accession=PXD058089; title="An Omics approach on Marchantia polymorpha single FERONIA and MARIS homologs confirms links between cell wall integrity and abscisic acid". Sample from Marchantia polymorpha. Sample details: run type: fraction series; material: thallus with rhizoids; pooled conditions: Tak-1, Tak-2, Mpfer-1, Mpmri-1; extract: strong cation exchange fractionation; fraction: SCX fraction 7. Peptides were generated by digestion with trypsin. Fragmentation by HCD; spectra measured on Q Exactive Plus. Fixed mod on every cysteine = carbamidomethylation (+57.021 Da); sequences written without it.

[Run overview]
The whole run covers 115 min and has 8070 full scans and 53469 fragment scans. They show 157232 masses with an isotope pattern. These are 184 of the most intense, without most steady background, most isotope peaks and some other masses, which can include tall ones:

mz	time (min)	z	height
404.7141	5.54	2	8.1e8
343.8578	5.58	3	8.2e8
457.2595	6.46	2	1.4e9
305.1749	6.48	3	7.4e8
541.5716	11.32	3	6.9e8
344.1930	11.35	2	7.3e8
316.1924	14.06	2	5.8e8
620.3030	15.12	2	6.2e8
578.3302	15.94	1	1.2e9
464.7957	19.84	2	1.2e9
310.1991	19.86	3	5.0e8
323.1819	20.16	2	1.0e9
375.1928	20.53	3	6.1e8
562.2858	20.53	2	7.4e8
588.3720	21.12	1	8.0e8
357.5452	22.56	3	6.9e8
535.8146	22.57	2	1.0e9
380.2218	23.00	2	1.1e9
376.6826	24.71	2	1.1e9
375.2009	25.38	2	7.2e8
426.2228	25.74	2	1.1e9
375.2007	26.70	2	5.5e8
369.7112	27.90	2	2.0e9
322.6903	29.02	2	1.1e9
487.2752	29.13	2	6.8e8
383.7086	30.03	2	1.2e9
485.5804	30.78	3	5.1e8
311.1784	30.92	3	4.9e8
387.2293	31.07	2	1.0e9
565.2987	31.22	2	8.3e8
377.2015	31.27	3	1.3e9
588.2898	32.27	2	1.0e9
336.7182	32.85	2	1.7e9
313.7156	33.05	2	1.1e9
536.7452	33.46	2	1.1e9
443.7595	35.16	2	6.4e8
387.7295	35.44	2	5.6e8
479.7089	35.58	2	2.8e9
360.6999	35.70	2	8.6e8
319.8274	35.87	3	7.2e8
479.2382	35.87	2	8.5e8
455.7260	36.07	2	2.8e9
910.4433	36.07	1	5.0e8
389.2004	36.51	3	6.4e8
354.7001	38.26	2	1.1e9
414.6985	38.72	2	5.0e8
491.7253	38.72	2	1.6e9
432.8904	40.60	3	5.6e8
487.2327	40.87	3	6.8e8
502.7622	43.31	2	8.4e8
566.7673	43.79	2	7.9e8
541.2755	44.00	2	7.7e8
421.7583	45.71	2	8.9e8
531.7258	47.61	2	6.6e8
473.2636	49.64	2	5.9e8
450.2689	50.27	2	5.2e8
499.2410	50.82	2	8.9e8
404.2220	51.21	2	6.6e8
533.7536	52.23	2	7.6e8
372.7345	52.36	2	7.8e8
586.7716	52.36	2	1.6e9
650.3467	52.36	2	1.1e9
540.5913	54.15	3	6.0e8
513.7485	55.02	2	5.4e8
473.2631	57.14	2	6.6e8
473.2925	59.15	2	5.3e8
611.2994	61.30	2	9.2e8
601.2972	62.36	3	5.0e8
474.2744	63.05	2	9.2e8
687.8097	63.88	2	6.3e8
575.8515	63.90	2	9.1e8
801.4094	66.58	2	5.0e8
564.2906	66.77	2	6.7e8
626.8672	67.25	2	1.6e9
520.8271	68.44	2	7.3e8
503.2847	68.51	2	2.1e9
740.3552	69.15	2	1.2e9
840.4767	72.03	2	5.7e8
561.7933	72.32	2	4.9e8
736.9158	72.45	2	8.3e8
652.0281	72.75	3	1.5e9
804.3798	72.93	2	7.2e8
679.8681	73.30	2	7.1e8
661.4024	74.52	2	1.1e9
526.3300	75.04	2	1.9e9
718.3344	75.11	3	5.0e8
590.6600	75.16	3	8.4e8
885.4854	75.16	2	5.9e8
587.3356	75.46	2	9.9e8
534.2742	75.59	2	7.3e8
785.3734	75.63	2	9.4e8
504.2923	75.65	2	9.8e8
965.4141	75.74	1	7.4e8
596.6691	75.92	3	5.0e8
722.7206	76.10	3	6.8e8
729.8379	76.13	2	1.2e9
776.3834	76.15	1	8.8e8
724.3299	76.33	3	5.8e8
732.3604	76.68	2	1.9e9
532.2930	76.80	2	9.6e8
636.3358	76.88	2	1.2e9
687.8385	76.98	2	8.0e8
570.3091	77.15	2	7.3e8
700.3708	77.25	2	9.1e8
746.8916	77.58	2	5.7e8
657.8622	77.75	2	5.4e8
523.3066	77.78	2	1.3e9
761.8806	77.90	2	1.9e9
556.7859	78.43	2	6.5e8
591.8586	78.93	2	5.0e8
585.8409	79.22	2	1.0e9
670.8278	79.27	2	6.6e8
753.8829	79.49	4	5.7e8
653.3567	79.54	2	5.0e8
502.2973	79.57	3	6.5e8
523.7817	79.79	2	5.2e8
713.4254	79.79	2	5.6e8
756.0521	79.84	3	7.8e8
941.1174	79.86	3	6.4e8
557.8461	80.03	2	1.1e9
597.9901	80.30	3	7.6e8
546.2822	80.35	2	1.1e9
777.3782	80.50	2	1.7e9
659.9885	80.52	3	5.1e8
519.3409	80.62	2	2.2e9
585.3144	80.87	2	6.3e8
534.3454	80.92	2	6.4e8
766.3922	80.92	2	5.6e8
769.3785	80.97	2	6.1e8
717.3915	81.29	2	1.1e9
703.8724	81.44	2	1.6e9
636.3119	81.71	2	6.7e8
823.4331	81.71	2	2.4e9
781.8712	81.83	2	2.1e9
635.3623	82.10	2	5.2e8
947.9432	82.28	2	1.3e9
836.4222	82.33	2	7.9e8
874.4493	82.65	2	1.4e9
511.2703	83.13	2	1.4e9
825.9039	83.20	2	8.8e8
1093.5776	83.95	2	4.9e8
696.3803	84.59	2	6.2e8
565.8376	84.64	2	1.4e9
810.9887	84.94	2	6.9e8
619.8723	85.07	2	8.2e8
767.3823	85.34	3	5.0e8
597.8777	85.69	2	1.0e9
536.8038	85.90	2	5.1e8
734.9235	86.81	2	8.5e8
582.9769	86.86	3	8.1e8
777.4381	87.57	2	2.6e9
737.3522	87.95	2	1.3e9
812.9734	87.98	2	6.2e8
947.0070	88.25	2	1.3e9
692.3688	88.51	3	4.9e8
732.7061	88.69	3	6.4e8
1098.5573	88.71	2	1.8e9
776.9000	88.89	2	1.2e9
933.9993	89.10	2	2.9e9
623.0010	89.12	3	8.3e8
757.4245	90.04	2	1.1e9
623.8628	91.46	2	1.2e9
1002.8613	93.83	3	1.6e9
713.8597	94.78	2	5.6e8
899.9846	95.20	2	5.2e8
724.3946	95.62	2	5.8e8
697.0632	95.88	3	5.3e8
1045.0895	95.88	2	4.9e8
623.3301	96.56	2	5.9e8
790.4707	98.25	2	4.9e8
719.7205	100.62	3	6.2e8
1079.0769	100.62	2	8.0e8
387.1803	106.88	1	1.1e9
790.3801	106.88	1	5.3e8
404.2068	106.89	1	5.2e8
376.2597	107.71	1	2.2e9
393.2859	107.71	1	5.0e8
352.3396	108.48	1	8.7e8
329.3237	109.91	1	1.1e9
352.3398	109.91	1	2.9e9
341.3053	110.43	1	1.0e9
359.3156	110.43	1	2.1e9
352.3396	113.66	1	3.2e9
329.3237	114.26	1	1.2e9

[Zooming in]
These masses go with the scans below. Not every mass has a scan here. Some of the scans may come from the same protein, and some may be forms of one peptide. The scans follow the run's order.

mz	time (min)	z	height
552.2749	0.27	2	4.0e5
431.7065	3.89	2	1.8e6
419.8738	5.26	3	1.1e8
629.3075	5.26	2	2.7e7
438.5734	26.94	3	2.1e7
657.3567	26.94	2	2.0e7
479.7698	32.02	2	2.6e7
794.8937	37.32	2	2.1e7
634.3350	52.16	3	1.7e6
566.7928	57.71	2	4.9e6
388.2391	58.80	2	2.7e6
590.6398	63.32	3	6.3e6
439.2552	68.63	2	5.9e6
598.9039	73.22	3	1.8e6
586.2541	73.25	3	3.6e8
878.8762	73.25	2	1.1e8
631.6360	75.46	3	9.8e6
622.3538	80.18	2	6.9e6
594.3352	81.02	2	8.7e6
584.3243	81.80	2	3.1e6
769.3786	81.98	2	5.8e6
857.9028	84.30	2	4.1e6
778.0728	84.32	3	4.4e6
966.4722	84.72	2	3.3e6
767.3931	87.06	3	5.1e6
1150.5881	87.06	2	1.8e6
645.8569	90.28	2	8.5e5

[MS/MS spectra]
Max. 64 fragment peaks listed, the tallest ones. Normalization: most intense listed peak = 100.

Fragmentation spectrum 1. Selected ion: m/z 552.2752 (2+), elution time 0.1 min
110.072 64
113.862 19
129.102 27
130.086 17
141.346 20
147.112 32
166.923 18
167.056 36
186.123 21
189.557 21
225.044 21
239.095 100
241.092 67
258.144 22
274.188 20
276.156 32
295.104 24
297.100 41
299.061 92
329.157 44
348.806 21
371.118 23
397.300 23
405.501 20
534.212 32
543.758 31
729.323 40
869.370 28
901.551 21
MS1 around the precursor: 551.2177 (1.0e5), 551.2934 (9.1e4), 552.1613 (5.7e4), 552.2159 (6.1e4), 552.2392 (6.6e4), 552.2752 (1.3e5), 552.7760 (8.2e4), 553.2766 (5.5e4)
Assignments: no assignments
Leading candidate: unknown

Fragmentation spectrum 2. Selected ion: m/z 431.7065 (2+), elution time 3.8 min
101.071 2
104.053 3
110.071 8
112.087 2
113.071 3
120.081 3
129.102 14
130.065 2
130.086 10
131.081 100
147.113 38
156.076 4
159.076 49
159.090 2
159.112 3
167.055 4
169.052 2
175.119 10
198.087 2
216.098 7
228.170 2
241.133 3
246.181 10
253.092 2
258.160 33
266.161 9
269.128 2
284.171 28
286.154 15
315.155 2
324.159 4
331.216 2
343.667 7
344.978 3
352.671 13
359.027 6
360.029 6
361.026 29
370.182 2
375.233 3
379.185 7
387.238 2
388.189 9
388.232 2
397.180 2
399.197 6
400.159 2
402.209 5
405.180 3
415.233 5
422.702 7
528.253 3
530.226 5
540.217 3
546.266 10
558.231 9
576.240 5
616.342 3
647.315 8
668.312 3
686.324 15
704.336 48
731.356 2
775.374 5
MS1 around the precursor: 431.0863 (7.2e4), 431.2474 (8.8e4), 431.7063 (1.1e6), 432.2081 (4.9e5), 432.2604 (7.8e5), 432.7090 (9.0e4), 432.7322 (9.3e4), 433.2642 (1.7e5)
Assignments: Imm-H = 110.071, Imm-F = 120.081, y1-H2O = 129.102, y1-NH3 = 130.086, a2 = 131.081, y1 = 147.113, b2 = 159.076, b3-H2O = 198.087, b3 = 216.098, internal DH = 253.092, y2-H2O = 266.161, y2 = 284.171, y5-H2O++ = 315.155, y5++ = 324.159, y6-H2O++ = 343.667, y6++ = 352.671, y7-H2O++ = 379.185, y7++ = 388.189, y3 = 399.197, internal FDH = 400.159, precursor-H2O++ = 422.702, y4-H2O = 528.253, y4 = 546.266, y5 = 647.315, y6-H2O = 686.324, y6 = 704.336, y7 = 775.374
Leading candidate: SAGTFDHK
Reliability: 99%
Close rivals: none
Protein: L-ascorbate peroxidase (AXG93_17s1060, A0A176VJR4)

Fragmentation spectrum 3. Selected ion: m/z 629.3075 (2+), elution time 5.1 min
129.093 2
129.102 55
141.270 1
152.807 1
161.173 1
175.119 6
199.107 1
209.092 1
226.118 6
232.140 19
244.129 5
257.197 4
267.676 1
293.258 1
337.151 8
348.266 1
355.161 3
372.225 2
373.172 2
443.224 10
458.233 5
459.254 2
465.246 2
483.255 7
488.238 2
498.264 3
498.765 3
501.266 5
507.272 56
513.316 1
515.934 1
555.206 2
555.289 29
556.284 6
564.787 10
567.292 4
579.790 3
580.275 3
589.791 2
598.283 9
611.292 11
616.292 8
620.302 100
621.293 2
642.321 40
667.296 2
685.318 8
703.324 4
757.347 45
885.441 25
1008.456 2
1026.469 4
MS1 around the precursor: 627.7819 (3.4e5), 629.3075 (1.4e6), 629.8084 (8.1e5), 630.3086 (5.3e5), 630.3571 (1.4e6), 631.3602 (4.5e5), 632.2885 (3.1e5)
Assignments: y1 = 175.119, y2 = 232.140, internal DK = 244.129, internal KK = 257.197, b3-H2O = 355.161, internal DKK = 372.225, b3 = 373.172, y8++ = 443.224, y4 = 458.233, internal KKDS = 459.254, b4-H2O = 483.255, y9-H2O++ = 498.264, y9-H2O++ iso1 = 498.765, b4 = 501.266, y9++ = 507.272, y5 = 555.289, y10++ = 564.787, b5-H2O = 598.283, b5 = 616.292, precursor-H2O++ = 620.302, y6 = 642.321, b6-H2O = 685.318, b6 = 703.324, y7 = 757.347, y8 = 885.441, b9-H2O = 1008.456, b9 = 1026.469
Leading candidate: EDKKDSPPEGR
Reliability: 99%
Close rivals: none
Protein: L-ascorbate peroxidase (AXG93_17s1060, A0A176VJR4)

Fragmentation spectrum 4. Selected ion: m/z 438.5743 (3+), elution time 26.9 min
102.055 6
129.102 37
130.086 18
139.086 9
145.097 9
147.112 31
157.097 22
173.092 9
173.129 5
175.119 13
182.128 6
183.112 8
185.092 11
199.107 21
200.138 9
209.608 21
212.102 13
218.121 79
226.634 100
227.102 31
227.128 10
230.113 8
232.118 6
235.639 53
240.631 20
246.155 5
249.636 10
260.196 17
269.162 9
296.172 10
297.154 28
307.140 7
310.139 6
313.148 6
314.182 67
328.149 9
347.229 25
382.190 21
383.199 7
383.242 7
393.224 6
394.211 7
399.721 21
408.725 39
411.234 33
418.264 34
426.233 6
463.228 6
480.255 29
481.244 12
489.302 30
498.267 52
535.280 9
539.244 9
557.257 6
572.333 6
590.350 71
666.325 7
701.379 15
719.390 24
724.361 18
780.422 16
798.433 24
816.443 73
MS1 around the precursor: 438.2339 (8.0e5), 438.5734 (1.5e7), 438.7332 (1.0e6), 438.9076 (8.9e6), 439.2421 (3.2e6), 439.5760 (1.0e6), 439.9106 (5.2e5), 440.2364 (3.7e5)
Assignments: Imm-E = 102.055, y1-H2O = 129.102, y1-NH3 = 130.086, internal TA-CO = 145.097, y1 = 147.112, internal PS-CO = 157.097, internal TA = 173.092, b2-H2O = 182.128, b2-NH3 = 183.112, internal PS = 185.092, internal PE-CO = 199.107, b2 = 200.138, internal NP = 212.102, internal PE = 227.102, internal AAS = 230.113, b5-H2O++ = 240.631, b5++ = 249.636, y2 = 260.196, b3-H2O = 296.172, b3-NH3 = 297.154, internal PET-H2O = 310.139, b3 = 314.182, internal PET = 328.149, y3 = 347.229, a4 = 383.242, b4-H2O = 393.224, b4-NH3 = 394.211, y8-H2O++ = 399.721, y8++ = 408.725, b4 = 411.234, y4 = 418.264, b5-H2O = 480.255, b5-NH3 = 481.244, y5 = 489.302, b5 = 498.267, internal PETAAS = 557.257, y6-H2O = 572.333, y6 = 590.350, y7-H2O = 701.379, y7 = 719.390, b7 = 724.361, y8-H2O = 798.433, y8 = 816.443
Leading candidate: KANPSPETAASLK
Reliability: 99%
Close rivals: none
Protein: 26S proteasome regulatory subunit RPN7 (AXG93_2018s1130, A0A176WFP0)

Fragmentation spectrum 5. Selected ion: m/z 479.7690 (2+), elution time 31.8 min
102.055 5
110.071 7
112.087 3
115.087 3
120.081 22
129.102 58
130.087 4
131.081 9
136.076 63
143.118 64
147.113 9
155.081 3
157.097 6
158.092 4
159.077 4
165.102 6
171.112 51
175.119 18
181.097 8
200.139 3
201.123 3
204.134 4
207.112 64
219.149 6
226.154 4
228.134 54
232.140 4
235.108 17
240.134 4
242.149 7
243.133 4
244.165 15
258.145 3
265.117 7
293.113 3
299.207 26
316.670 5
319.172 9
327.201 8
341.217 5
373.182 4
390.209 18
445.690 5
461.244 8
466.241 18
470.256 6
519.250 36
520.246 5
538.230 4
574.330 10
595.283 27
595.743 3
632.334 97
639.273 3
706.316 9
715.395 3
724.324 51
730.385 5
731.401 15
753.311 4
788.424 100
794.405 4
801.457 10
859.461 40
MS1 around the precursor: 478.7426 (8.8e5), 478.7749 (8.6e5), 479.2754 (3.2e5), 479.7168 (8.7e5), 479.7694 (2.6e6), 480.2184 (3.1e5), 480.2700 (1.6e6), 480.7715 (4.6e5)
Assignments: Imm-E = 102.055, Imm-R-NH3 = 112.087, internal GV-CO = 129.102, a2 = 143.118, internal GV = 157.097, y1-NH3 = 158.092, b2 = 171.112, y1 = 175.119, a3 = 200.139, b3 = 228.134, internal LE = 243.133, a4 = 299.207, y5++ = 316.670, b4 = 327.201, internal AGVL = 341.217, y3-NH3 = 373.182, y3 = 390.209, y4 = 519.250, y5 = 632.334, y6 = 731.401, y7 = 788.424, y8 = 859.461
Leading candidate: VAGVLETNR
Reliability: 99%
Close rivals: none
Protein: 26S proteasome regulatory subunit RPN7 (AXG93_2018s1130, A0A176WFP0)

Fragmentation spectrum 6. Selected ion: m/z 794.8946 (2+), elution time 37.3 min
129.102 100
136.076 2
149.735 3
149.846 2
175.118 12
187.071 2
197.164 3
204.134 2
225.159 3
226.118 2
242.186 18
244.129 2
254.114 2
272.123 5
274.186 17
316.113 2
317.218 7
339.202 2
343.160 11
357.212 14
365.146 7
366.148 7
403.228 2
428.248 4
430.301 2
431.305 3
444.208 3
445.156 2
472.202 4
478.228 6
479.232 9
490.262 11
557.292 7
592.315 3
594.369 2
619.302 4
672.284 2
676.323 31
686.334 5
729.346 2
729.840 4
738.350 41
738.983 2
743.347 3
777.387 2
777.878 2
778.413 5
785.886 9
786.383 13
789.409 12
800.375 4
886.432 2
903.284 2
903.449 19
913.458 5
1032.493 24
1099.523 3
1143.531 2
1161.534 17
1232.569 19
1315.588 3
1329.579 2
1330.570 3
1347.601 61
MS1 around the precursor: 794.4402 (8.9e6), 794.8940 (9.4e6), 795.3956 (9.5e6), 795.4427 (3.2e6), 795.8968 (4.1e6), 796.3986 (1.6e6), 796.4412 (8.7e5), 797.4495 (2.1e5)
Assignments: y1 = 175.118, internal DA = 187.071, b2-NH3 = 225.159, b2 = 242.186, internal KD = 244.129, y2 = 274.186, internal DAE = 316.113, b3-H2O = 339.202, b3 = 357.212, y3 = 403.228, b4 = 428.248, internal KDAE = 444.208, internal DAEE = 445.156, y4 = 490.262, b5 = 557.292, y5 = 619.302, y6 = 676.323, b6 = 686.334, y13-H2O++ = 729.346, y13-NH3++ = 729.840, y13++ = 738.350, precursor-H2O++ = 785.886, precursor-NH3++ = 786.383, y7 = 789.409, b7 = 800.375, y8 = 903.449, b8 = 913.458, y9 = 1032.493, b10 = 1099.523, y10-H2O = 1143.531, y10 = 1161.534, y11 = 1232.569, b12 = 1315.588, y12-H2O = 1329.579, y12-NH3 = 1330.570, y12 = 1347.601
Leading candidate: IKDAEENLGESEVR
Reliability: 99%
Close rivals: none
Protein: 26S proteasome regulatory subunit RPN7 (AXG93_2018s1130, A0A176WFP0)

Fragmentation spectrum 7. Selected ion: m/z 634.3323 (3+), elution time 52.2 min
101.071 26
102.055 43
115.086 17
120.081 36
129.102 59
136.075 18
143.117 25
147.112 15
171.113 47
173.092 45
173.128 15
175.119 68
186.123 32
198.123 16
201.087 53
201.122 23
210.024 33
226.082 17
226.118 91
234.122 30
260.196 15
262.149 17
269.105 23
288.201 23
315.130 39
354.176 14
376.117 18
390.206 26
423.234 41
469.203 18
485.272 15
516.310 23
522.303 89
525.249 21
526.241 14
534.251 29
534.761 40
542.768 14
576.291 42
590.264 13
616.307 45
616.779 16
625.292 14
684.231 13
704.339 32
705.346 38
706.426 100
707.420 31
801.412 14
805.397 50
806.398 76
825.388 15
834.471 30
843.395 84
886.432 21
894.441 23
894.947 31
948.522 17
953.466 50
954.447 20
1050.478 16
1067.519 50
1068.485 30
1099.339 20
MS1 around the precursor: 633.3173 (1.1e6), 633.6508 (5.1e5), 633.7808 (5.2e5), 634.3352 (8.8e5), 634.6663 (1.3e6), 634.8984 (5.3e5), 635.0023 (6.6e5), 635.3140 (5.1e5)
Assignments: Imm-Q = 101.071, Imm-E = 102.055, Imm-F = 120.081, a2 = 143.117, b2 = 171.113, y1 = 175.119, y3 = 423.234, internal PENQ = 469.203, b5 = 485.272, y4 = 522.303, b10-H2O++ = 525.249, b10++ = 534.251, b12-NH3++ = 625.292, y6 = 706.426, y14++ = 801.412, y7 = 834.471, y16++ = 894.441, y16++ iso1 = 894.947, y8 = 948.522, b9 = 953.466, b10-NH3 = 1050.478, b10 = 1067.519
Leading candidate: LGEGKPENQNQAIVFTR
Reliability: 99%
Close rivals: none
Protein: 1,3-beta-glucan synthase (Mp_4g17120, A0AAF6BAR3)
Looks chimeric with: AENFTQWQSR, charge 2, m/z 633.80; its peaks: b2 = 201.087, y2 = 262.149, b3 = 315.130, y3 = 390.206, y4 = 576.291, y6 = 805.397

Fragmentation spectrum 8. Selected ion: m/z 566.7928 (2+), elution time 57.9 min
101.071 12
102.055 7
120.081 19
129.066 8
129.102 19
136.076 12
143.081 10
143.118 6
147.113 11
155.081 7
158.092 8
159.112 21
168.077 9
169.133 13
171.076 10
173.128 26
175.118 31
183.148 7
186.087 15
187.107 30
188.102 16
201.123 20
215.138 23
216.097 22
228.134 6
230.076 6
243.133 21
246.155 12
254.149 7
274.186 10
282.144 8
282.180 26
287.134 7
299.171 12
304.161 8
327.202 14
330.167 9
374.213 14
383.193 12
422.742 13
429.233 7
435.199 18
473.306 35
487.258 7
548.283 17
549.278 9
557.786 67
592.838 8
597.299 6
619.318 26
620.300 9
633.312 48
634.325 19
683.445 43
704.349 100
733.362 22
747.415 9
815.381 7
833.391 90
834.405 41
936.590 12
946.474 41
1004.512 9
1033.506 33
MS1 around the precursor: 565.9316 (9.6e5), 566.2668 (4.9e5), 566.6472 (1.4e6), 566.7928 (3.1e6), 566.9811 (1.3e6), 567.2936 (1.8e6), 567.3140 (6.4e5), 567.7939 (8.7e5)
Assignments: a1 = 101.071, Imm-E = 102.055, a2 = 158.092, b2-H2O = 168.077, y1 = 175.118, b2 = 186.087, b3-NH3 = 282.144, y2-NH3 = 287.134, b3 = 299.171, y2 = 304.161, b4-NH3 = 383.193, y3 = 435.199, y4 = 548.283, precursor-H2O++ = 557.786, y5 = 619.318, y6 = 733.362, y7 = 834.405, y9 = 1004.512
Leading candidate: QGLTNALMER
Reliability: 99%
Close rivals: none
Protein: 1,3-beta-glucan synthase (Mp_4g17120, A0AAF6BAR3)

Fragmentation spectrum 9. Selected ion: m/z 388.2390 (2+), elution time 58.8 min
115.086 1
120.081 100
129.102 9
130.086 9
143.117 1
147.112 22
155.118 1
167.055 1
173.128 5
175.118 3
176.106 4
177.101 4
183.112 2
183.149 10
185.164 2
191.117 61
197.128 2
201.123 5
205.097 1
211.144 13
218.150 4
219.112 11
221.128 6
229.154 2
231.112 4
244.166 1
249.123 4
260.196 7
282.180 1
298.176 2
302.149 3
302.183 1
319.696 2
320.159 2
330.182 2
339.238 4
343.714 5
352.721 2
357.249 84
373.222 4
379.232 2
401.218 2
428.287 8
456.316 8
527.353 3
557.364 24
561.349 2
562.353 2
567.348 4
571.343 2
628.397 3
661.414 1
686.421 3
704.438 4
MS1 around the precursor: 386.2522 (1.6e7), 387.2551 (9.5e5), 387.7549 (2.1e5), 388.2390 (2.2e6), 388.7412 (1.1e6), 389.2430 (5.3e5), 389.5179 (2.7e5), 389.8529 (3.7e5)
Assignments: Imm-F = 120.081, y1-H2O = 129.102, y1-NH3 = 130.086, y1 = 147.112, internal TV-CO = 173.128, internal TV-H2O = 183.112, internal PL-CO = 183.149, a2 = 191.117, internal VP = 197.128, internal TV = 201.123, internal PL = 211.144, b2 = 219.112, internal FT-CO = 221.128, internal FT-H2O = 231.112, internal FT = 249.123, y2 = 260.196, internal TVP = 298.176, b3-H2O = 302.149, b3 = 320.159, y3-H2O = 339.238, y6-H2O++ = 343.714, y6++ = 352.721, y3 = 357.249, precursor-H2O++ = 379.232, b4-H2O = 401.218, y4 = 456.316, y5 = 557.364, y6-H2O = 686.421, y6 = 704.438
Leading candidate: AFTVPLK
Reliability: 99%
Close rivals: none
Protein: Protein kinase domain-containing protein (AXG93_3217s1740, A0A176VZ34)

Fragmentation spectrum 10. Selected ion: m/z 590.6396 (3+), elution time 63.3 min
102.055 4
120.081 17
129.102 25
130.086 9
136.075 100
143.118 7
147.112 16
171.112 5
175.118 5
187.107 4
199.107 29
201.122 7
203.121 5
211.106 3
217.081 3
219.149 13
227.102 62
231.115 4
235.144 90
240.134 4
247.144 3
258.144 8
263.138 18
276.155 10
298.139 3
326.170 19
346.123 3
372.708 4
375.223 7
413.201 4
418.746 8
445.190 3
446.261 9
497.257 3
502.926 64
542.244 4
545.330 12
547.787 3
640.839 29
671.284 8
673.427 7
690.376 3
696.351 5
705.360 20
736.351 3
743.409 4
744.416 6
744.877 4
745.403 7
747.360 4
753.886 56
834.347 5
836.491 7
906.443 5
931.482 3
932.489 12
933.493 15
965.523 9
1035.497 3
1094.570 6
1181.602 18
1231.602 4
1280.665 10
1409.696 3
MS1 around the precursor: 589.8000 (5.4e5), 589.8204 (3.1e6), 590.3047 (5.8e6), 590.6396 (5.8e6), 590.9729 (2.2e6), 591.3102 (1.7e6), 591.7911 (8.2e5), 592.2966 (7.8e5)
Assignments: Imm-E = 102.055, y1-H2O = 129.102, y1-NH3 = 130.086, Imm-Y = 136.075, internal VA-CO = 143.118, y1 = 147.112, internal VA = 171.112, internal VS = 187.107, internal PE-CO = 199.107, internal SE = 217.081, internal PE = 227.102, a2 = 235.144, y2-H2O = 258.144, b2 = 263.138, y2 = 276.155, internal PEV = 326.170, internal SEE = 346.123, y3 = 375.223, internal PEVS = 413.201, y7++ = 418.746, internal EVSE = 445.190, y4 = 446.261, y13+++ = 502.926, internal PEVSE = 542.244, y5 = 545.330, y9++ = 547.787, y11++ = 640.839, internal PEVSEE = 671.284, y6 = 673.427, y12-H2O++ = 696.351, y12++ = 705.360, y13-H2O++ = 744.877, y13++ = 753.886, y7 = 836.491, y8 = 965.523, y9 = 1094.570, y10 = 1181.602, y11 = 1280.665
Leading candidate: VYPEVSEEYKVAVEK picked at isotope +1
Reliability: 99%
Close rivals: none
Protein: L-ascorbate peroxidase (AXG93_17s1060, A0A176VJR4)

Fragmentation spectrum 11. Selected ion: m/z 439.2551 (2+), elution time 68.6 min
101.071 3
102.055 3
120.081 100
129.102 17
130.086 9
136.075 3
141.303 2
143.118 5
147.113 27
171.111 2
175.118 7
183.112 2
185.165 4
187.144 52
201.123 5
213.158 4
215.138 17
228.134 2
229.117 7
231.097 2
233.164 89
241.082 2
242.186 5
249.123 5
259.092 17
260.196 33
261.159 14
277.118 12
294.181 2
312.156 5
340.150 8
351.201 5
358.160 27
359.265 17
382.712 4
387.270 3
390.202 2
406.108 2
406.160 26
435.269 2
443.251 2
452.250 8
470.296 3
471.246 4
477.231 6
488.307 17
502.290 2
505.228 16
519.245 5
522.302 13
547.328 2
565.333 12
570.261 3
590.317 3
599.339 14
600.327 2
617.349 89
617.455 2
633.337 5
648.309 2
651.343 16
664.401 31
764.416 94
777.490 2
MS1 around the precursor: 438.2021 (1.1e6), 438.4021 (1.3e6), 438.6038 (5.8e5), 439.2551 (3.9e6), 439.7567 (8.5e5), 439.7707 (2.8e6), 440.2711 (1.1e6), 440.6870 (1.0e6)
Assignments: Imm-E = 102.055, Imm-F = 120.081, y1-H2O = 129.102, y1-NH3 = 130.086, y1 = 147.113, internal VL-CO = 185.165, internal EV-CO = 201.123, internal VL = 213.158, internal EV = 229.117, internal EE-CO = 231.097, a2 = 233.164, internal EE-H2O = 241.082, y2-H2O = 242.186, internal FE-CO = 249.123, internal EE = 259.092, y2 = 260.196, b2 = 261.159, internal FE = 277.118, internal EEV-H2O = 340.150, internal EEV = 358.160, y3 = 359.265, y6++ = 382.712, b3 = 390.202, internal FEE = 406.160, y4-H2O = 470.296, internal EEVL = 471.246, y4 = 488.307, internal FEEV = 505.228, b4 = 519.245, y5-H2O = 599.339, y5-NH3 = 600.327, y5 = 617.349, y6 = 764.416
Leading candidate: LFEEVLK
Reliability: 75%
Close rivals: IFEEVLK (20%)
The sequence fits with Ile and with Leu.
Protein: 1,3-beta-glucan synthase (Mp_4g17120, A0AAF6BAR3)

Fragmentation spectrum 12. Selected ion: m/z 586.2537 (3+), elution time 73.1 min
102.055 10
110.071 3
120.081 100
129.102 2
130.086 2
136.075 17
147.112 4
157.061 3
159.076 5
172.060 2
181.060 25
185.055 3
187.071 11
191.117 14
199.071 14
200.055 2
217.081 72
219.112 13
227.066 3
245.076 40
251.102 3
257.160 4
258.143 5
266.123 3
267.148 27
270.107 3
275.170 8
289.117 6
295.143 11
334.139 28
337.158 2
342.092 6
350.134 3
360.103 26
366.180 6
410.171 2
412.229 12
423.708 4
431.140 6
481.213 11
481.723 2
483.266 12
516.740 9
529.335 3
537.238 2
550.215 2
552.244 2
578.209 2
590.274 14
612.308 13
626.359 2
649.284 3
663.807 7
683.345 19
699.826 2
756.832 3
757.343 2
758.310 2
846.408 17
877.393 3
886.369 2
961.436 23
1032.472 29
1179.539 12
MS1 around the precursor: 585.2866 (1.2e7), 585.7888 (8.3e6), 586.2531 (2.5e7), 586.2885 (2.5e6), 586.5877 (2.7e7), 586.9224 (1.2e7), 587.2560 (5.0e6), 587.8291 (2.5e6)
Assignments: Imm-E = 102.055, Imm-H = 110.071, Imm-F = 120.081, y1-H2O = 129.102, y1-NH3 = 130.086, Imm-Y = 136.075, y1 = 147.112, internal DA-CO = 159.076, internal DA = 187.071, internal AF-CO = 191.117, a2 = 217.081, internal AF = 219.112, b2-H2O = 227.066, b2 = 245.076, y2-H2O = 257.160, y2-NH3 = 258.143, internal HQ = 266.123, internal FF-CO = 267.148, y2 = 275.170, internal FF = 295.143, internal DAF = 334.139, internal AHQ = 337.158, b3-H2O = 342.092, internal ADY = 350.134, b3 = 360.103, internal AFF = 366.180, y3 = 412.229, y7++ = 423.708, b4 = 431.140, y4 = 483.266, y9++ = 516.740, a5 = 550.215, b5 = 578.209, y10++ = 590.274, y5 = 612.308, y11++ = 663.807, y6 = 683.345, y7 = 846.408, y8 = 961.436, y9 = 1032.472, y10 = 1179.539
Leading candidate: DEDAFFADYAEAHQK
Reliability: 99%
Close rivals: none
Protein: L-ascorbate peroxidase (AXG93_17s1060, A0A176VJR4)

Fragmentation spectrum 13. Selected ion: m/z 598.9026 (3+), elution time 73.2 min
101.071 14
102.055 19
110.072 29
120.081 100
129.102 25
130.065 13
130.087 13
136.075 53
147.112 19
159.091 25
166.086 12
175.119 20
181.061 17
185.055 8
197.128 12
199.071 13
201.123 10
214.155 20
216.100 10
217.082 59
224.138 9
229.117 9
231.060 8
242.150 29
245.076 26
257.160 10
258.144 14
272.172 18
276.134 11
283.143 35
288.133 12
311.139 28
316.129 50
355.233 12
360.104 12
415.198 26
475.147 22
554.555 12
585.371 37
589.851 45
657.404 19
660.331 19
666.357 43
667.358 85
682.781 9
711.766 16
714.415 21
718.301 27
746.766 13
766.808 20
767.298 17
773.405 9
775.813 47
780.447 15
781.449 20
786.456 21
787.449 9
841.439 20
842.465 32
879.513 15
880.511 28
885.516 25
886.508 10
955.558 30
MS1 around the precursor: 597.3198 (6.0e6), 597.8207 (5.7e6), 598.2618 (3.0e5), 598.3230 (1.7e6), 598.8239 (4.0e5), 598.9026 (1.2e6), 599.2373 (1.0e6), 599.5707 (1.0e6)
Assignments: Imm-Q = 101.071, Imm-E = 102.055, Imm-H = 110.072, Imm-F = 120.081, y1-H2O = 129.102, y1-NH3 = 130.087, Imm-Y = 136.075, y1 = 147.112, a2 = 217.082, b2 = 245.076, y2-H2O = 257.160, y2-NH3 = 258.144, b3 = 360.104, y7-NH3++ = 415.198, y11++ = 682.781, y12++ = 718.301, y13-H2O++ = 766.808, y13-NH3++ = 767.298, y13++ = 775.813
Leading candidate: DEDAFFADYAEAHQK with a calcium ion in place of two protons (+37.947 Da); the site is not settled
Reliability: 40%
Close rivals: none
Protein: L-ascorbate peroxidase (AXG93_17s1060, A0A176VJR4), if the peptide is right

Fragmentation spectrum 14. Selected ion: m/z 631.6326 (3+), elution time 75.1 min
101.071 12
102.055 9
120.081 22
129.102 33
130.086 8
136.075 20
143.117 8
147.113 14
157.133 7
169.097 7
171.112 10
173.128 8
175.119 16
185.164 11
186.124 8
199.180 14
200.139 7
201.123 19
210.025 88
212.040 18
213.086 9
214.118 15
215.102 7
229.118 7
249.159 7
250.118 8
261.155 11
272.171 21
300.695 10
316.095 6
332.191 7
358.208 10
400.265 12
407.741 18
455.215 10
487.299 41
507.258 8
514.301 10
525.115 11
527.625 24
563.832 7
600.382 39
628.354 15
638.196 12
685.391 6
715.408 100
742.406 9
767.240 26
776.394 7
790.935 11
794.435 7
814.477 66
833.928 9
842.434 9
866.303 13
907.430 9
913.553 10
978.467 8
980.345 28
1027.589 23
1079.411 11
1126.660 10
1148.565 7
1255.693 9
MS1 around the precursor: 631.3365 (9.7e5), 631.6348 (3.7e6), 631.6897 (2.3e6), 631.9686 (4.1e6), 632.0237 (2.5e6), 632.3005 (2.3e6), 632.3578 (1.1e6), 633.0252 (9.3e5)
Assignments: no assignments
Leading candidate: no confident match

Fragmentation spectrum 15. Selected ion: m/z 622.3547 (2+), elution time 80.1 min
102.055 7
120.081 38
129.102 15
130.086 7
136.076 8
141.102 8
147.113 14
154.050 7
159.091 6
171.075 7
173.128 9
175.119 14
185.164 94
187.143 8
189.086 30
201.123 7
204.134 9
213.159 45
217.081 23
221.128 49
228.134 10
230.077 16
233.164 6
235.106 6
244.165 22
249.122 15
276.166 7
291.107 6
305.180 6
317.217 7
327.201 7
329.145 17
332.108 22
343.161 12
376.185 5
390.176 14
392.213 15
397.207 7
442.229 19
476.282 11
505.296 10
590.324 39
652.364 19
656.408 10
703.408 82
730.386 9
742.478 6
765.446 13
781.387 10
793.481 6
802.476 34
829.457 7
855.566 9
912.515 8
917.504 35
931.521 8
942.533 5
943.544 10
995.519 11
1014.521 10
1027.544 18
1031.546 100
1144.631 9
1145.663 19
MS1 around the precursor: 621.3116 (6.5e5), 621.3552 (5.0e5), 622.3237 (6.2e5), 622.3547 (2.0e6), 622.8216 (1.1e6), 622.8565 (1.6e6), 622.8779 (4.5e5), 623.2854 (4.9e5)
Assignments: internal SL-CO = 173.128, y1 = 175.119, a2 = 185.164, internal SL = 201.123, b2 = 213.159, internal LN = 228.134, internal ND = 230.077, y2 = 276.166, b3 = 327.201, internal NDV = 329.145, internal LND = 343.161, b4 = 442.229, y4 = 476.282, y5 = 590.324, y6 = 703.408, y7 = 802.476, y8 = 917.504, y9-NH3 = 1014.521, y9 = 1031.546, y10 = 1144.631
Leading candidate: VLNDVLNSLTR
Reliability: 99%
Close rivals: none
Protein: 1,3-beta-glucan synthase (Mp_4g17120, A0AAF6BAR3)

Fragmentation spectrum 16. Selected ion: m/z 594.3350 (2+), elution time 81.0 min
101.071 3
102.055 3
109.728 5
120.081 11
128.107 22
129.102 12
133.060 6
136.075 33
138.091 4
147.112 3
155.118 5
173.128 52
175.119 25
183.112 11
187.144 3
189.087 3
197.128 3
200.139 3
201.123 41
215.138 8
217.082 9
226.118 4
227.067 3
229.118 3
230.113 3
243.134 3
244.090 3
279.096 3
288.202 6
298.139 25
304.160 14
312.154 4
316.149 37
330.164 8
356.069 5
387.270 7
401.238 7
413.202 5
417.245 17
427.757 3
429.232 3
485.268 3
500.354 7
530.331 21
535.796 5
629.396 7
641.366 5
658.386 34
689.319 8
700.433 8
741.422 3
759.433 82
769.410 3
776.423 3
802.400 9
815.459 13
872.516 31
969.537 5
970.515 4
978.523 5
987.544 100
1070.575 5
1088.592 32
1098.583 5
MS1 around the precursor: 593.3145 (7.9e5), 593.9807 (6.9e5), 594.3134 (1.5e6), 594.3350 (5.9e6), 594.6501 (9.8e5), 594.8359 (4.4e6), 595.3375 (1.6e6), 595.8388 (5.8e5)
Assignments: Imm-Q = 101.071, Imm-E = 102.055, a2 = 173.128, y1 = 175.119, b2-H2O = 183.112, internal LT-CO = 187.144, internal TD-CO = 189.087, internal LT-H2O = 197.128, b2 = 201.123, internal LT = 215.138, internal TD = 217.082, internal DL = 229.118, internal TQ = 230.113, internal LE = 243.134, b3-H2O = 298.139, y2 = 304.160, internal TDL-H2O = 312.154, b3 = 316.149, internal TDL = 330.164, a4 = 401.238, y3 = 417.245, y7-H2O++ = 427.757, b4 = 429.232, y8-H2O++ = 485.268, y4 = 530.331, y9-H2O++ = 535.796, y5-NH3 = 641.366, y5 = 658.386, y6-H2O = 741.422, y6 = 759.433, y7 = 872.516, y8-H2O = 969.537, y8-NH3 = 970.515, y8 = 987.544, y9-H2O = 1070.575, y9 = 1088.592
Leading candidate: VTDLTQLLER
Reliability: 99%
Close rivals: none
Protein: 1,3-beta-glucan synthase (Mp_4g17120, A0AAF6BAR3)

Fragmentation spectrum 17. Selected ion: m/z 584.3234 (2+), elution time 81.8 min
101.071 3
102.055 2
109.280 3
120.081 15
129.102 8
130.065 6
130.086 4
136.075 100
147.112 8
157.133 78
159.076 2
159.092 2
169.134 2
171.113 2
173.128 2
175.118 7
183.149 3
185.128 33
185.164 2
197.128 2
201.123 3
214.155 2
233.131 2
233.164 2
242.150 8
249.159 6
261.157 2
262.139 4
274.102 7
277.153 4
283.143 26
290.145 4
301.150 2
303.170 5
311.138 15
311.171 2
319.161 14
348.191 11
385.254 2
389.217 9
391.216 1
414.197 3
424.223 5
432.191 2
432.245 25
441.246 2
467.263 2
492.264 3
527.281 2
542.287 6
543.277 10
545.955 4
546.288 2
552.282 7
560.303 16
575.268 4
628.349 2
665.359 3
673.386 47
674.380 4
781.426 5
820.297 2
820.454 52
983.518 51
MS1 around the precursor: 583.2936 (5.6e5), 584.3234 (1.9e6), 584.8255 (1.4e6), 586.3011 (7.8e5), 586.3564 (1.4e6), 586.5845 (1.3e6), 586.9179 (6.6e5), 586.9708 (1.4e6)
Assignments: Imm-Q = 101.071, Imm-F = 120.081, y1-H2O = 129.102, y1-NH3 = 130.086, Imm-Y = 136.075, y1 = 147.112, a2 = 157.133, internal IG = 171.113, b2 = 185.128, internal IQ-CO = 214.155, internal IQ = 242.150, internal LY-CO = 249.159, y2 = 262.139, internal LY = 277.153, internal YF-CO = 283.143, y3-H2O = 301.150, internal YF = 311.138, y3 = 319.161, b3 = 348.191, internal FIQ = 389.217, internal QIGD = 414.197, internal LYF = 424.223, y4 = 432.245, y8++ = 492.264, y5-H2O = 542.287, y5-NH3 = 543.277, internal YFIQ = 552.282, y5 = 560.303, y6 = 673.386, y7 = 820.454, y8 = 983.518
Leading candidate: ALYFIQIGDK
Reliability: 99%
Close rivals: none
Protein: 26S proteasome regulatory subunit RPN7 (AXG93_2018s1130, A0A176WFP0)

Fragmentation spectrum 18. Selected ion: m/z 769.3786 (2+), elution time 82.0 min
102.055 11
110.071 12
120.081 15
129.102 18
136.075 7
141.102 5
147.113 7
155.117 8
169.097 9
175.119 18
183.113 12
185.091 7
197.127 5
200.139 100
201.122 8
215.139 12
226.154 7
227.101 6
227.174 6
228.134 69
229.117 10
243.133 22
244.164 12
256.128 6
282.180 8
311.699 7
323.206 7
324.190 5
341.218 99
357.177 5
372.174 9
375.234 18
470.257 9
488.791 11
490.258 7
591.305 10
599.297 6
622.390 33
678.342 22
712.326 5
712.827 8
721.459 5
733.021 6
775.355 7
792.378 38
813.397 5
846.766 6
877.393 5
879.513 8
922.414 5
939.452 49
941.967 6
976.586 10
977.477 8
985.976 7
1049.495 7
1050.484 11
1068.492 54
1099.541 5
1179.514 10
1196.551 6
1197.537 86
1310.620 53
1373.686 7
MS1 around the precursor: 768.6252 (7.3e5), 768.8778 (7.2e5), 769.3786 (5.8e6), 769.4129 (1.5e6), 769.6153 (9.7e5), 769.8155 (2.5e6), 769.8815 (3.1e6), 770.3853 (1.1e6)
Assignments: Imm-E = 102.055, Imm-F = 120.081, y1 = 175.119, internal SL-H2O = 183.113, a2 = 200.139, internal SL = 201.122, internal LE-CO = 215.139, internal LL = 227.174, b2 = 228.134, internal LE = 243.133, b3-H2O = 323.206, b3-NH3 = 324.190, b3 = 341.218, internal LEE = 372.174, y3 = 375.234, b4 = 470.257, y4 = 490.258, y5 = 591.305, b5 = 599.297, y6 = 678.342, y7-NH3 = 775.355, y7 = 792.378, y8 = 939.452, y9-H2O = 1050.484, y9 = 1068.492, y10-H2O = 1179.514, y10 = 1197.537, y11 = 1310.620
Leading candidate: NLLEEFNSTDSLR
Reliability: 99%
Close rivals: none
Protein: 1,3-beta-glucan synthase (Mp_4g17120, A0AAF6BAR3)

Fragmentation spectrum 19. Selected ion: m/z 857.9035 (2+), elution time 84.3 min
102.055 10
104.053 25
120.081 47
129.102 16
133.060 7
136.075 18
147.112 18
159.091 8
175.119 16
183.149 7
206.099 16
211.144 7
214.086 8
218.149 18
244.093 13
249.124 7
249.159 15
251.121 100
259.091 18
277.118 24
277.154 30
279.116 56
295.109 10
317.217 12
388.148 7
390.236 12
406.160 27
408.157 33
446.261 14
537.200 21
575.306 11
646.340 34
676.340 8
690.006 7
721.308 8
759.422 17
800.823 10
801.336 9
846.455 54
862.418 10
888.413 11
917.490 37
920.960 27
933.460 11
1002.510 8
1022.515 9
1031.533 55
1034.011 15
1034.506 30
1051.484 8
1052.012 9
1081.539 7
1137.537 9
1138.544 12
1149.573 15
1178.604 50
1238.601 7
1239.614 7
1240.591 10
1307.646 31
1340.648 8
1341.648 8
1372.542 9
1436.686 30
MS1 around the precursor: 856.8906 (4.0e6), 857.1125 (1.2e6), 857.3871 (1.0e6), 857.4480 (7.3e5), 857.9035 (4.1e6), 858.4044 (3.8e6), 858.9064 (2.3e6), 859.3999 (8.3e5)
Assignments: Imm-E = 102.055, Imm-M = 104.053, Imm-F = 120.081, y1-H2O = 129.102, y1 = 147.112, y2 = 218.149, internal FE-CO = 249.124, a2 = 251.121, internal EE = 259.091, internal FE = 277.118, b2 = 279.116, y3 = 317.217, internal FEE-H2O = 388.148, internal FEE = 406.160, b3 = 408.157, y4 = 446.261, b4 = 537.200, y5 = 575.306, y6 = 646.340, y7 = 759.422, y8 = 846.455, y9 = 917.490, y10 = 1031.533, y11 = 1178.604, y12 = 1307.646, y13 = 1436.686
Leading candidate: MFEEFNASIAEEVAK
Reliability: 99%
Close rivals: none
Protein: 26S proteasome regulatory subunit RPN7 (AXG93_2018s1130, A0A176WFP0)

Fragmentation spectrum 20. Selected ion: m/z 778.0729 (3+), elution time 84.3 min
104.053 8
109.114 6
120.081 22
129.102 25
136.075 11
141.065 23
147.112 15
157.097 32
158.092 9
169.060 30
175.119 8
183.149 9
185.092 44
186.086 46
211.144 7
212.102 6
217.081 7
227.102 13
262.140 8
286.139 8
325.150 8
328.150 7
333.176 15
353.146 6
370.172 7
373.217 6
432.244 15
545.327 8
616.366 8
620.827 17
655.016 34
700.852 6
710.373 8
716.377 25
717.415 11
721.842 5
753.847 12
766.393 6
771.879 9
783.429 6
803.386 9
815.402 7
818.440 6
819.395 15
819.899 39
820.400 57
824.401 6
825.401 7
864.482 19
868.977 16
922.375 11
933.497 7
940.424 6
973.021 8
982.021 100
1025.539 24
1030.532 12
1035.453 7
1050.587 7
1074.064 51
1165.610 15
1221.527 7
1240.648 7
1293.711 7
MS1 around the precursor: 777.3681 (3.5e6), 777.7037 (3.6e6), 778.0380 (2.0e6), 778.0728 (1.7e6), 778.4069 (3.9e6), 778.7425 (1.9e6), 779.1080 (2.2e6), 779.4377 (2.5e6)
Assignments: Imm-F = 120.081, y1-H2O = 129.102, y1 = 147.112, internal PS-CO = 157.097, a2 = 158.092, b2-NH3 = 169.060, internal PS = 185.092, b2 = 186.086, internal NP = 212.102, internal PE = 227.102, y2 = 262.140, internal VAD = 286.139, internal PET = 328.150, y3 = 333.176, b4-NH3 = 353.146, b4 = 370.172, y4 = 432.244, y5 = 545.327, y6 = 616.366, y21+++ = 716.377, y7 = 717.415, y16++ = 818.440, y8 = 864.482, y17++ = 868.977, y18++ = 933.497, y19-H2O++ = 973.021, y19++ = 982.021, y20++ = 1025.539, y10 = 1050.587, y21++ = 1074.064, y11 = 1165.610, y12 = 1293.711
Leading candidate: ANPSPETAASLKDSVFTAIVADK
Reliability: 99%
Close rivals: none
Protein: 26S proteasome regulatory subunit RPN7 (AXG93_2018s1130, A0A176WFP0)

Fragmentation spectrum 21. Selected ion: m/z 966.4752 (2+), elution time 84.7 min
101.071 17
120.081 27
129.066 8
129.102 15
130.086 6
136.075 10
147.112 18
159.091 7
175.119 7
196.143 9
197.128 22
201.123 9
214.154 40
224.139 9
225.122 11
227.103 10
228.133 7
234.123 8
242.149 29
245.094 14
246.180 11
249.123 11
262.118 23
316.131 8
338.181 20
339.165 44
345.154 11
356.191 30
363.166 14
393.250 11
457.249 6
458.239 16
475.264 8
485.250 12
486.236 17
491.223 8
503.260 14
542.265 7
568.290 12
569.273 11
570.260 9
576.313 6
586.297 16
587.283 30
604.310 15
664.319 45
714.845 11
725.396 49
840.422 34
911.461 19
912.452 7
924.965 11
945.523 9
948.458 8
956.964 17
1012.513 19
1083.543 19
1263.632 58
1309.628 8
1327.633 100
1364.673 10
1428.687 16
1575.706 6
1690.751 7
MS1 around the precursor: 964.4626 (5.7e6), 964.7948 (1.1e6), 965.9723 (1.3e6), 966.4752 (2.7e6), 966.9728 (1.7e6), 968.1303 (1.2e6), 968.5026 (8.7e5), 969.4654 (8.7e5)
Assignments: a1 = 101.071, Imm-F = 120.081, y1-H2O = 129.102, y1-NH3 = 130.086, y1 = 147.112, a2 = 214.154, b2-H2O = 224.139, b2-NH3 = 225.122, internal IN = 228.133, internal NF-CO = 234.123, b2 = 242.149, internal PM(+15.99) = 245.094, y2 = 246.180, internal FT = 249.123, internal NF = 262.118, internal PM(+15.99)A = 316.131, b3-H2O = 338.181, b3-NH3 = 339.165, internal NFT-H2O = 345.154, b3 = 356.191, internal NFT = 363.166, y3 = 393.250, a4 = 475.264, b4-H2O = 485.250, b4-NH3 = 486.236, b4 = 503.260, a5 = 576.313, b5-H2O = 586.297, b5-NH3 = 587.283, b5 = 604.310, y13++ = 664.319, y14++ = 714.845, y7 = 725.396, y8 = 840.422, y9 = 911.461, precursor-H2O++ = 956.964, y10 = 1012.513, y11 = 1083.543, y13-CH4SO = 1263.632, y13-H2O = 1309.628, y13 = 1327.633, y14-CH4SO = 1364.673, y14 = 1428.687
Leading candidate: QINFTPM(+15.99)ATAN(+0.98)GGFAFVK picked at isotope +1
Reliability: 90%
Close rivals: none
Protein: Bet v I/Major latex protein domain-containing protein (AXG93_4776s1240, A0A176VSE8)

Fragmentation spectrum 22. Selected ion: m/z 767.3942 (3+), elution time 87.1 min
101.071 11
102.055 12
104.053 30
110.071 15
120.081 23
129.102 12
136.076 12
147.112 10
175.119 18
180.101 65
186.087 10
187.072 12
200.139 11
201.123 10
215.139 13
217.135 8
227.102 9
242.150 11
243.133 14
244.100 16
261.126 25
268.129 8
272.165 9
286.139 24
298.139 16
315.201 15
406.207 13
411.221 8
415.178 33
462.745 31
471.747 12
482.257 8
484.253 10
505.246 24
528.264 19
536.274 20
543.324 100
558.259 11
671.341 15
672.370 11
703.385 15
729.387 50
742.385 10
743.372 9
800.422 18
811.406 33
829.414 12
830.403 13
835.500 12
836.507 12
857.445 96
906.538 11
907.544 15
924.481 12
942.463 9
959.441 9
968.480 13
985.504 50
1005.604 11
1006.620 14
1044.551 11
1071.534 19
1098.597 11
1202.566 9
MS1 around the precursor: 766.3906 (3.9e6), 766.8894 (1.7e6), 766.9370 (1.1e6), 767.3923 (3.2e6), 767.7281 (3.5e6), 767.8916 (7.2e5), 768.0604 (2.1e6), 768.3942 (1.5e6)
Assignments: Imm-Q = 101.071, Imm-E = 102.055, Imm-M = 104.053, y1 = 175.119, internal QG = 186.087, internal GE = 187.072, internal SI = 201.123, internal TI = 215.139, internal PE = 227.102, internal IQ = 242.150, internal IE = 243.133, b2 = 261.126, y5++ = 272.165, internal PEA = 298.139, internal PEAI = 411.221, internal PEAIA = 482.257, y10-H2O++ = 484.253, y5 = 543.324, b5 = 558.259, b6 = 671.341, y6 = 672.370, y7 = 729.387, b7 = 742.385, y8 = 800.422, b8-H2O = 811.406, b8 = 829.414, y9 = 857.445, b9-H2O = 924.481, y10-NH3 = 968.480, y10 = 985.504, b10 = 1071.534, y11 = 1098.597, b11 = 1202.566
Leading candidate: LM(+15.99)PEAIASIEMIQGAGEPGTIR
Reliability: 99%
Close rivals: none
Protein: Bet v I/Major latex protein domain-containing protein (AXG93_4776s1240, A0A176VSE8)

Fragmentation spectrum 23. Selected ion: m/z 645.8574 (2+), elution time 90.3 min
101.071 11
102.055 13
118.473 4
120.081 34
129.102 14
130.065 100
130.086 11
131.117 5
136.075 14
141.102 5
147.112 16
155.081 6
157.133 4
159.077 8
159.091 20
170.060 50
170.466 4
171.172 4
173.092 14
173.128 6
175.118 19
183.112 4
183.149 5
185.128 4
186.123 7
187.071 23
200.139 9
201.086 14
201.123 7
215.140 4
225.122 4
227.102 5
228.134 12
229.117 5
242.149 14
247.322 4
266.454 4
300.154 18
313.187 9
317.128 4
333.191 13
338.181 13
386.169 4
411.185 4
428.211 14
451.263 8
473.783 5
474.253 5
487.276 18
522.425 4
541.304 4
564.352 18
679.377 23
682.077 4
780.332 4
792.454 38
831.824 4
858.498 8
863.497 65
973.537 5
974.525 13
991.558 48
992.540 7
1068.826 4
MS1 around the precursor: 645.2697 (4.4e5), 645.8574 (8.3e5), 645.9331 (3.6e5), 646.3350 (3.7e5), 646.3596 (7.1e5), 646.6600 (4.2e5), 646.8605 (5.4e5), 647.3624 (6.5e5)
Assignments: Imm-Q = 101.071, Imm-Y = 136.075, internal AI-CO = 157.133, a2 = 159.077, y1 = 175.118, internal AI = 185.128, b2 = 187.071, internal LD-CO = 201.123, internal LD = 229.117, internal IQ = 242.149, b3 = 300.154, internal AIQ = 313.187, y2 = 338.181, b4-NH3 = 411.185, b4 = 428.211, y3 = 451.263, y8-H2O++ = 487.276, y4 = 564.352, y5 = 679.377, y6 = 792.454, y7 = 863.497, y8-H2O = 973.537, y8-NH3 = 974.525, y8 = 991.558
Leading candidate: DAIQALDLLYR
Reliability: 99%
Close rivals: none
Protein: Protein PALE CRESS, chloroplastic (AXG93_2789s1070, A0A176W804)

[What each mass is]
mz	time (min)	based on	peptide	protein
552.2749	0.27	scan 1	unknown	-
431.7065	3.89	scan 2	SAGTFDHK	L-ascorbate peroxidase (A0A176VJR4)
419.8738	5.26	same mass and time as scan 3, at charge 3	EDKKDSPPEGR	L-ascorbate peroxidase (A0A176VJR4)
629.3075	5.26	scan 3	EDKKDSPPEGR	L-ascorbate peroxidase (A0A176VJR4)
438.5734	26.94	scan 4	KANPSPETAASLK	26S proteasome regulatory subunit RPN7 (A0A176WFP0)
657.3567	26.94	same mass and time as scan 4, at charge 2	KANPSPETAASLK	26S proteasome regulatory subunit RPN7 (A0A176WFP0)
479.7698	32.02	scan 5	VAGVLETNR	26S proteasome regulatory subunit RPN7 (A0A176WFP0)
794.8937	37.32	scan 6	IKDAEENLGESEVR	26S proteasome regulatory subunit RPN7 (A0A176WFP0)
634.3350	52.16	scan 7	LGEGKPENQNQAIVFTR	1,3-beta-glucan synthase (A0AAF6BAR3)
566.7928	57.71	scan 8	QGLTNALMER	1,3-beta-glucan synthase (A0AAF6BAR3)
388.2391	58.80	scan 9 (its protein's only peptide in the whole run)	AFTVPLK	Protein kinase domain-containing protein (A0A176VZ34) (rests on one peptide)
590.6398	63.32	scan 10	VYPEVSEEYKVAVEK picked at isotope +1	L-ascorbate peroxidase (A0A176VJR4)
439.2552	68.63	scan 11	LFEEVLK (I or L uncertain)	1,3-beta-glucan synthase (A0AAF6BAR3)
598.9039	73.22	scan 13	DEDAFFADYAEAHQK, carrying a calcium ion in place of two protons (+37.947 Da) at an undetermined site (only a guess)	L-ascorbate peroxidase (A0A176VJR4), if the peptide is right
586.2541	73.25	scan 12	DEDAFFADYAEAHQK	L-ascorbate peroxidase (A0A176VJR4)
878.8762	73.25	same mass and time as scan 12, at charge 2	DEDAFFADYAEAHQK	L-ascorbate peroxidase (A0A176VJR4)
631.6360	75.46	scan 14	unknown	-
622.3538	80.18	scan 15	VLNDVLNSLTR	1,3-beta-glucan synthase (A0AAF6BAR3)
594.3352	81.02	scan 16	VTDLTQLLER	1,3-beta-glucan synthase (A0AAF6BAR3)
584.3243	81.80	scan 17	ALYFIQIGDK	26S proteasome regulatory subunit RPN7 (A0A176WFP0)
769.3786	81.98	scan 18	NLLEEFNSTDSLR	1,3-beta-glucan synthase (A0AAF6BAR3)
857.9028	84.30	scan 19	MFEEFNASIAEEVAK	26S proteasome regulatory subunit RPN7 (A0A176WFP0)
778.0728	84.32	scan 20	ANPSPETAASLKDSVFTAIVADK	26S proteasome regulatory subunit RPN7 (A0A176WFP0)
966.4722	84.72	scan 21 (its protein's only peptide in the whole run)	QINFTPM(+15.99)ATAN(+0.98)GGFAFVK picked at isotope +1	Bet v I/Major latex protein domain-containing protein (A0A176VSE8) (rests on one peptide)
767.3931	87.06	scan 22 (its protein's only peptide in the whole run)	LM(+15.99)PEAIASIEMIQGAGEPGTIR	Bet v I/Major latex protein domain-containing protein (A0A176VSE8) (rests on one peptide)
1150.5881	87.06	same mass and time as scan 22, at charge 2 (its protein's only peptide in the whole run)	LM(+15.99)PEAIASIEMIQGAGEPGTIR	Bet v I/Major latex protein domain-containing protein (A0A176VSE8) (rests on one peptide)
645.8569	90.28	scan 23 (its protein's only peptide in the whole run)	DAIQALDLLYR	Protein PALE CRESS, chloroplastic (A0A176W804) (rests on one peptide)

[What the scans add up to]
- Scans 2, 3, 10 and 12: 4 peptides of L-ascorbate peroxidase (AXG93_17s1060, A0A176VJR4). These scans cover residues 32-46, 71-78, 148-158 and 254-268 of its 273 residues. Scan 13 may belong here too.
- Scans 4, 5, 6, 17, 19 and 20: 6 peptides of 26S proteasome regulatory subunit RPN7 (AXG93_2018s1130, A0A176WFP0). These scans cover residues 26-49, 71-85, 90-103, 110-119 and 352-360 of its 391 residues.
- Scans 7, 8, 11, 15, 16 and 18: 6 peptides of 1,3-beta-glucan synthase (Mp_4g17120, A0AAF6BAR3). These scans cover residues 180-190, 912-918, 962-971, 1132-1141, 1303-1319 and 1342-1354 of its 1930 residues.
- Scans 21 and 22: 2 peptides of Bet v I/Major latex protein domain-containing protein (AXG93_4776s1240, A0A176VSE8). These scans cover residues 15-54 of its 141 residues.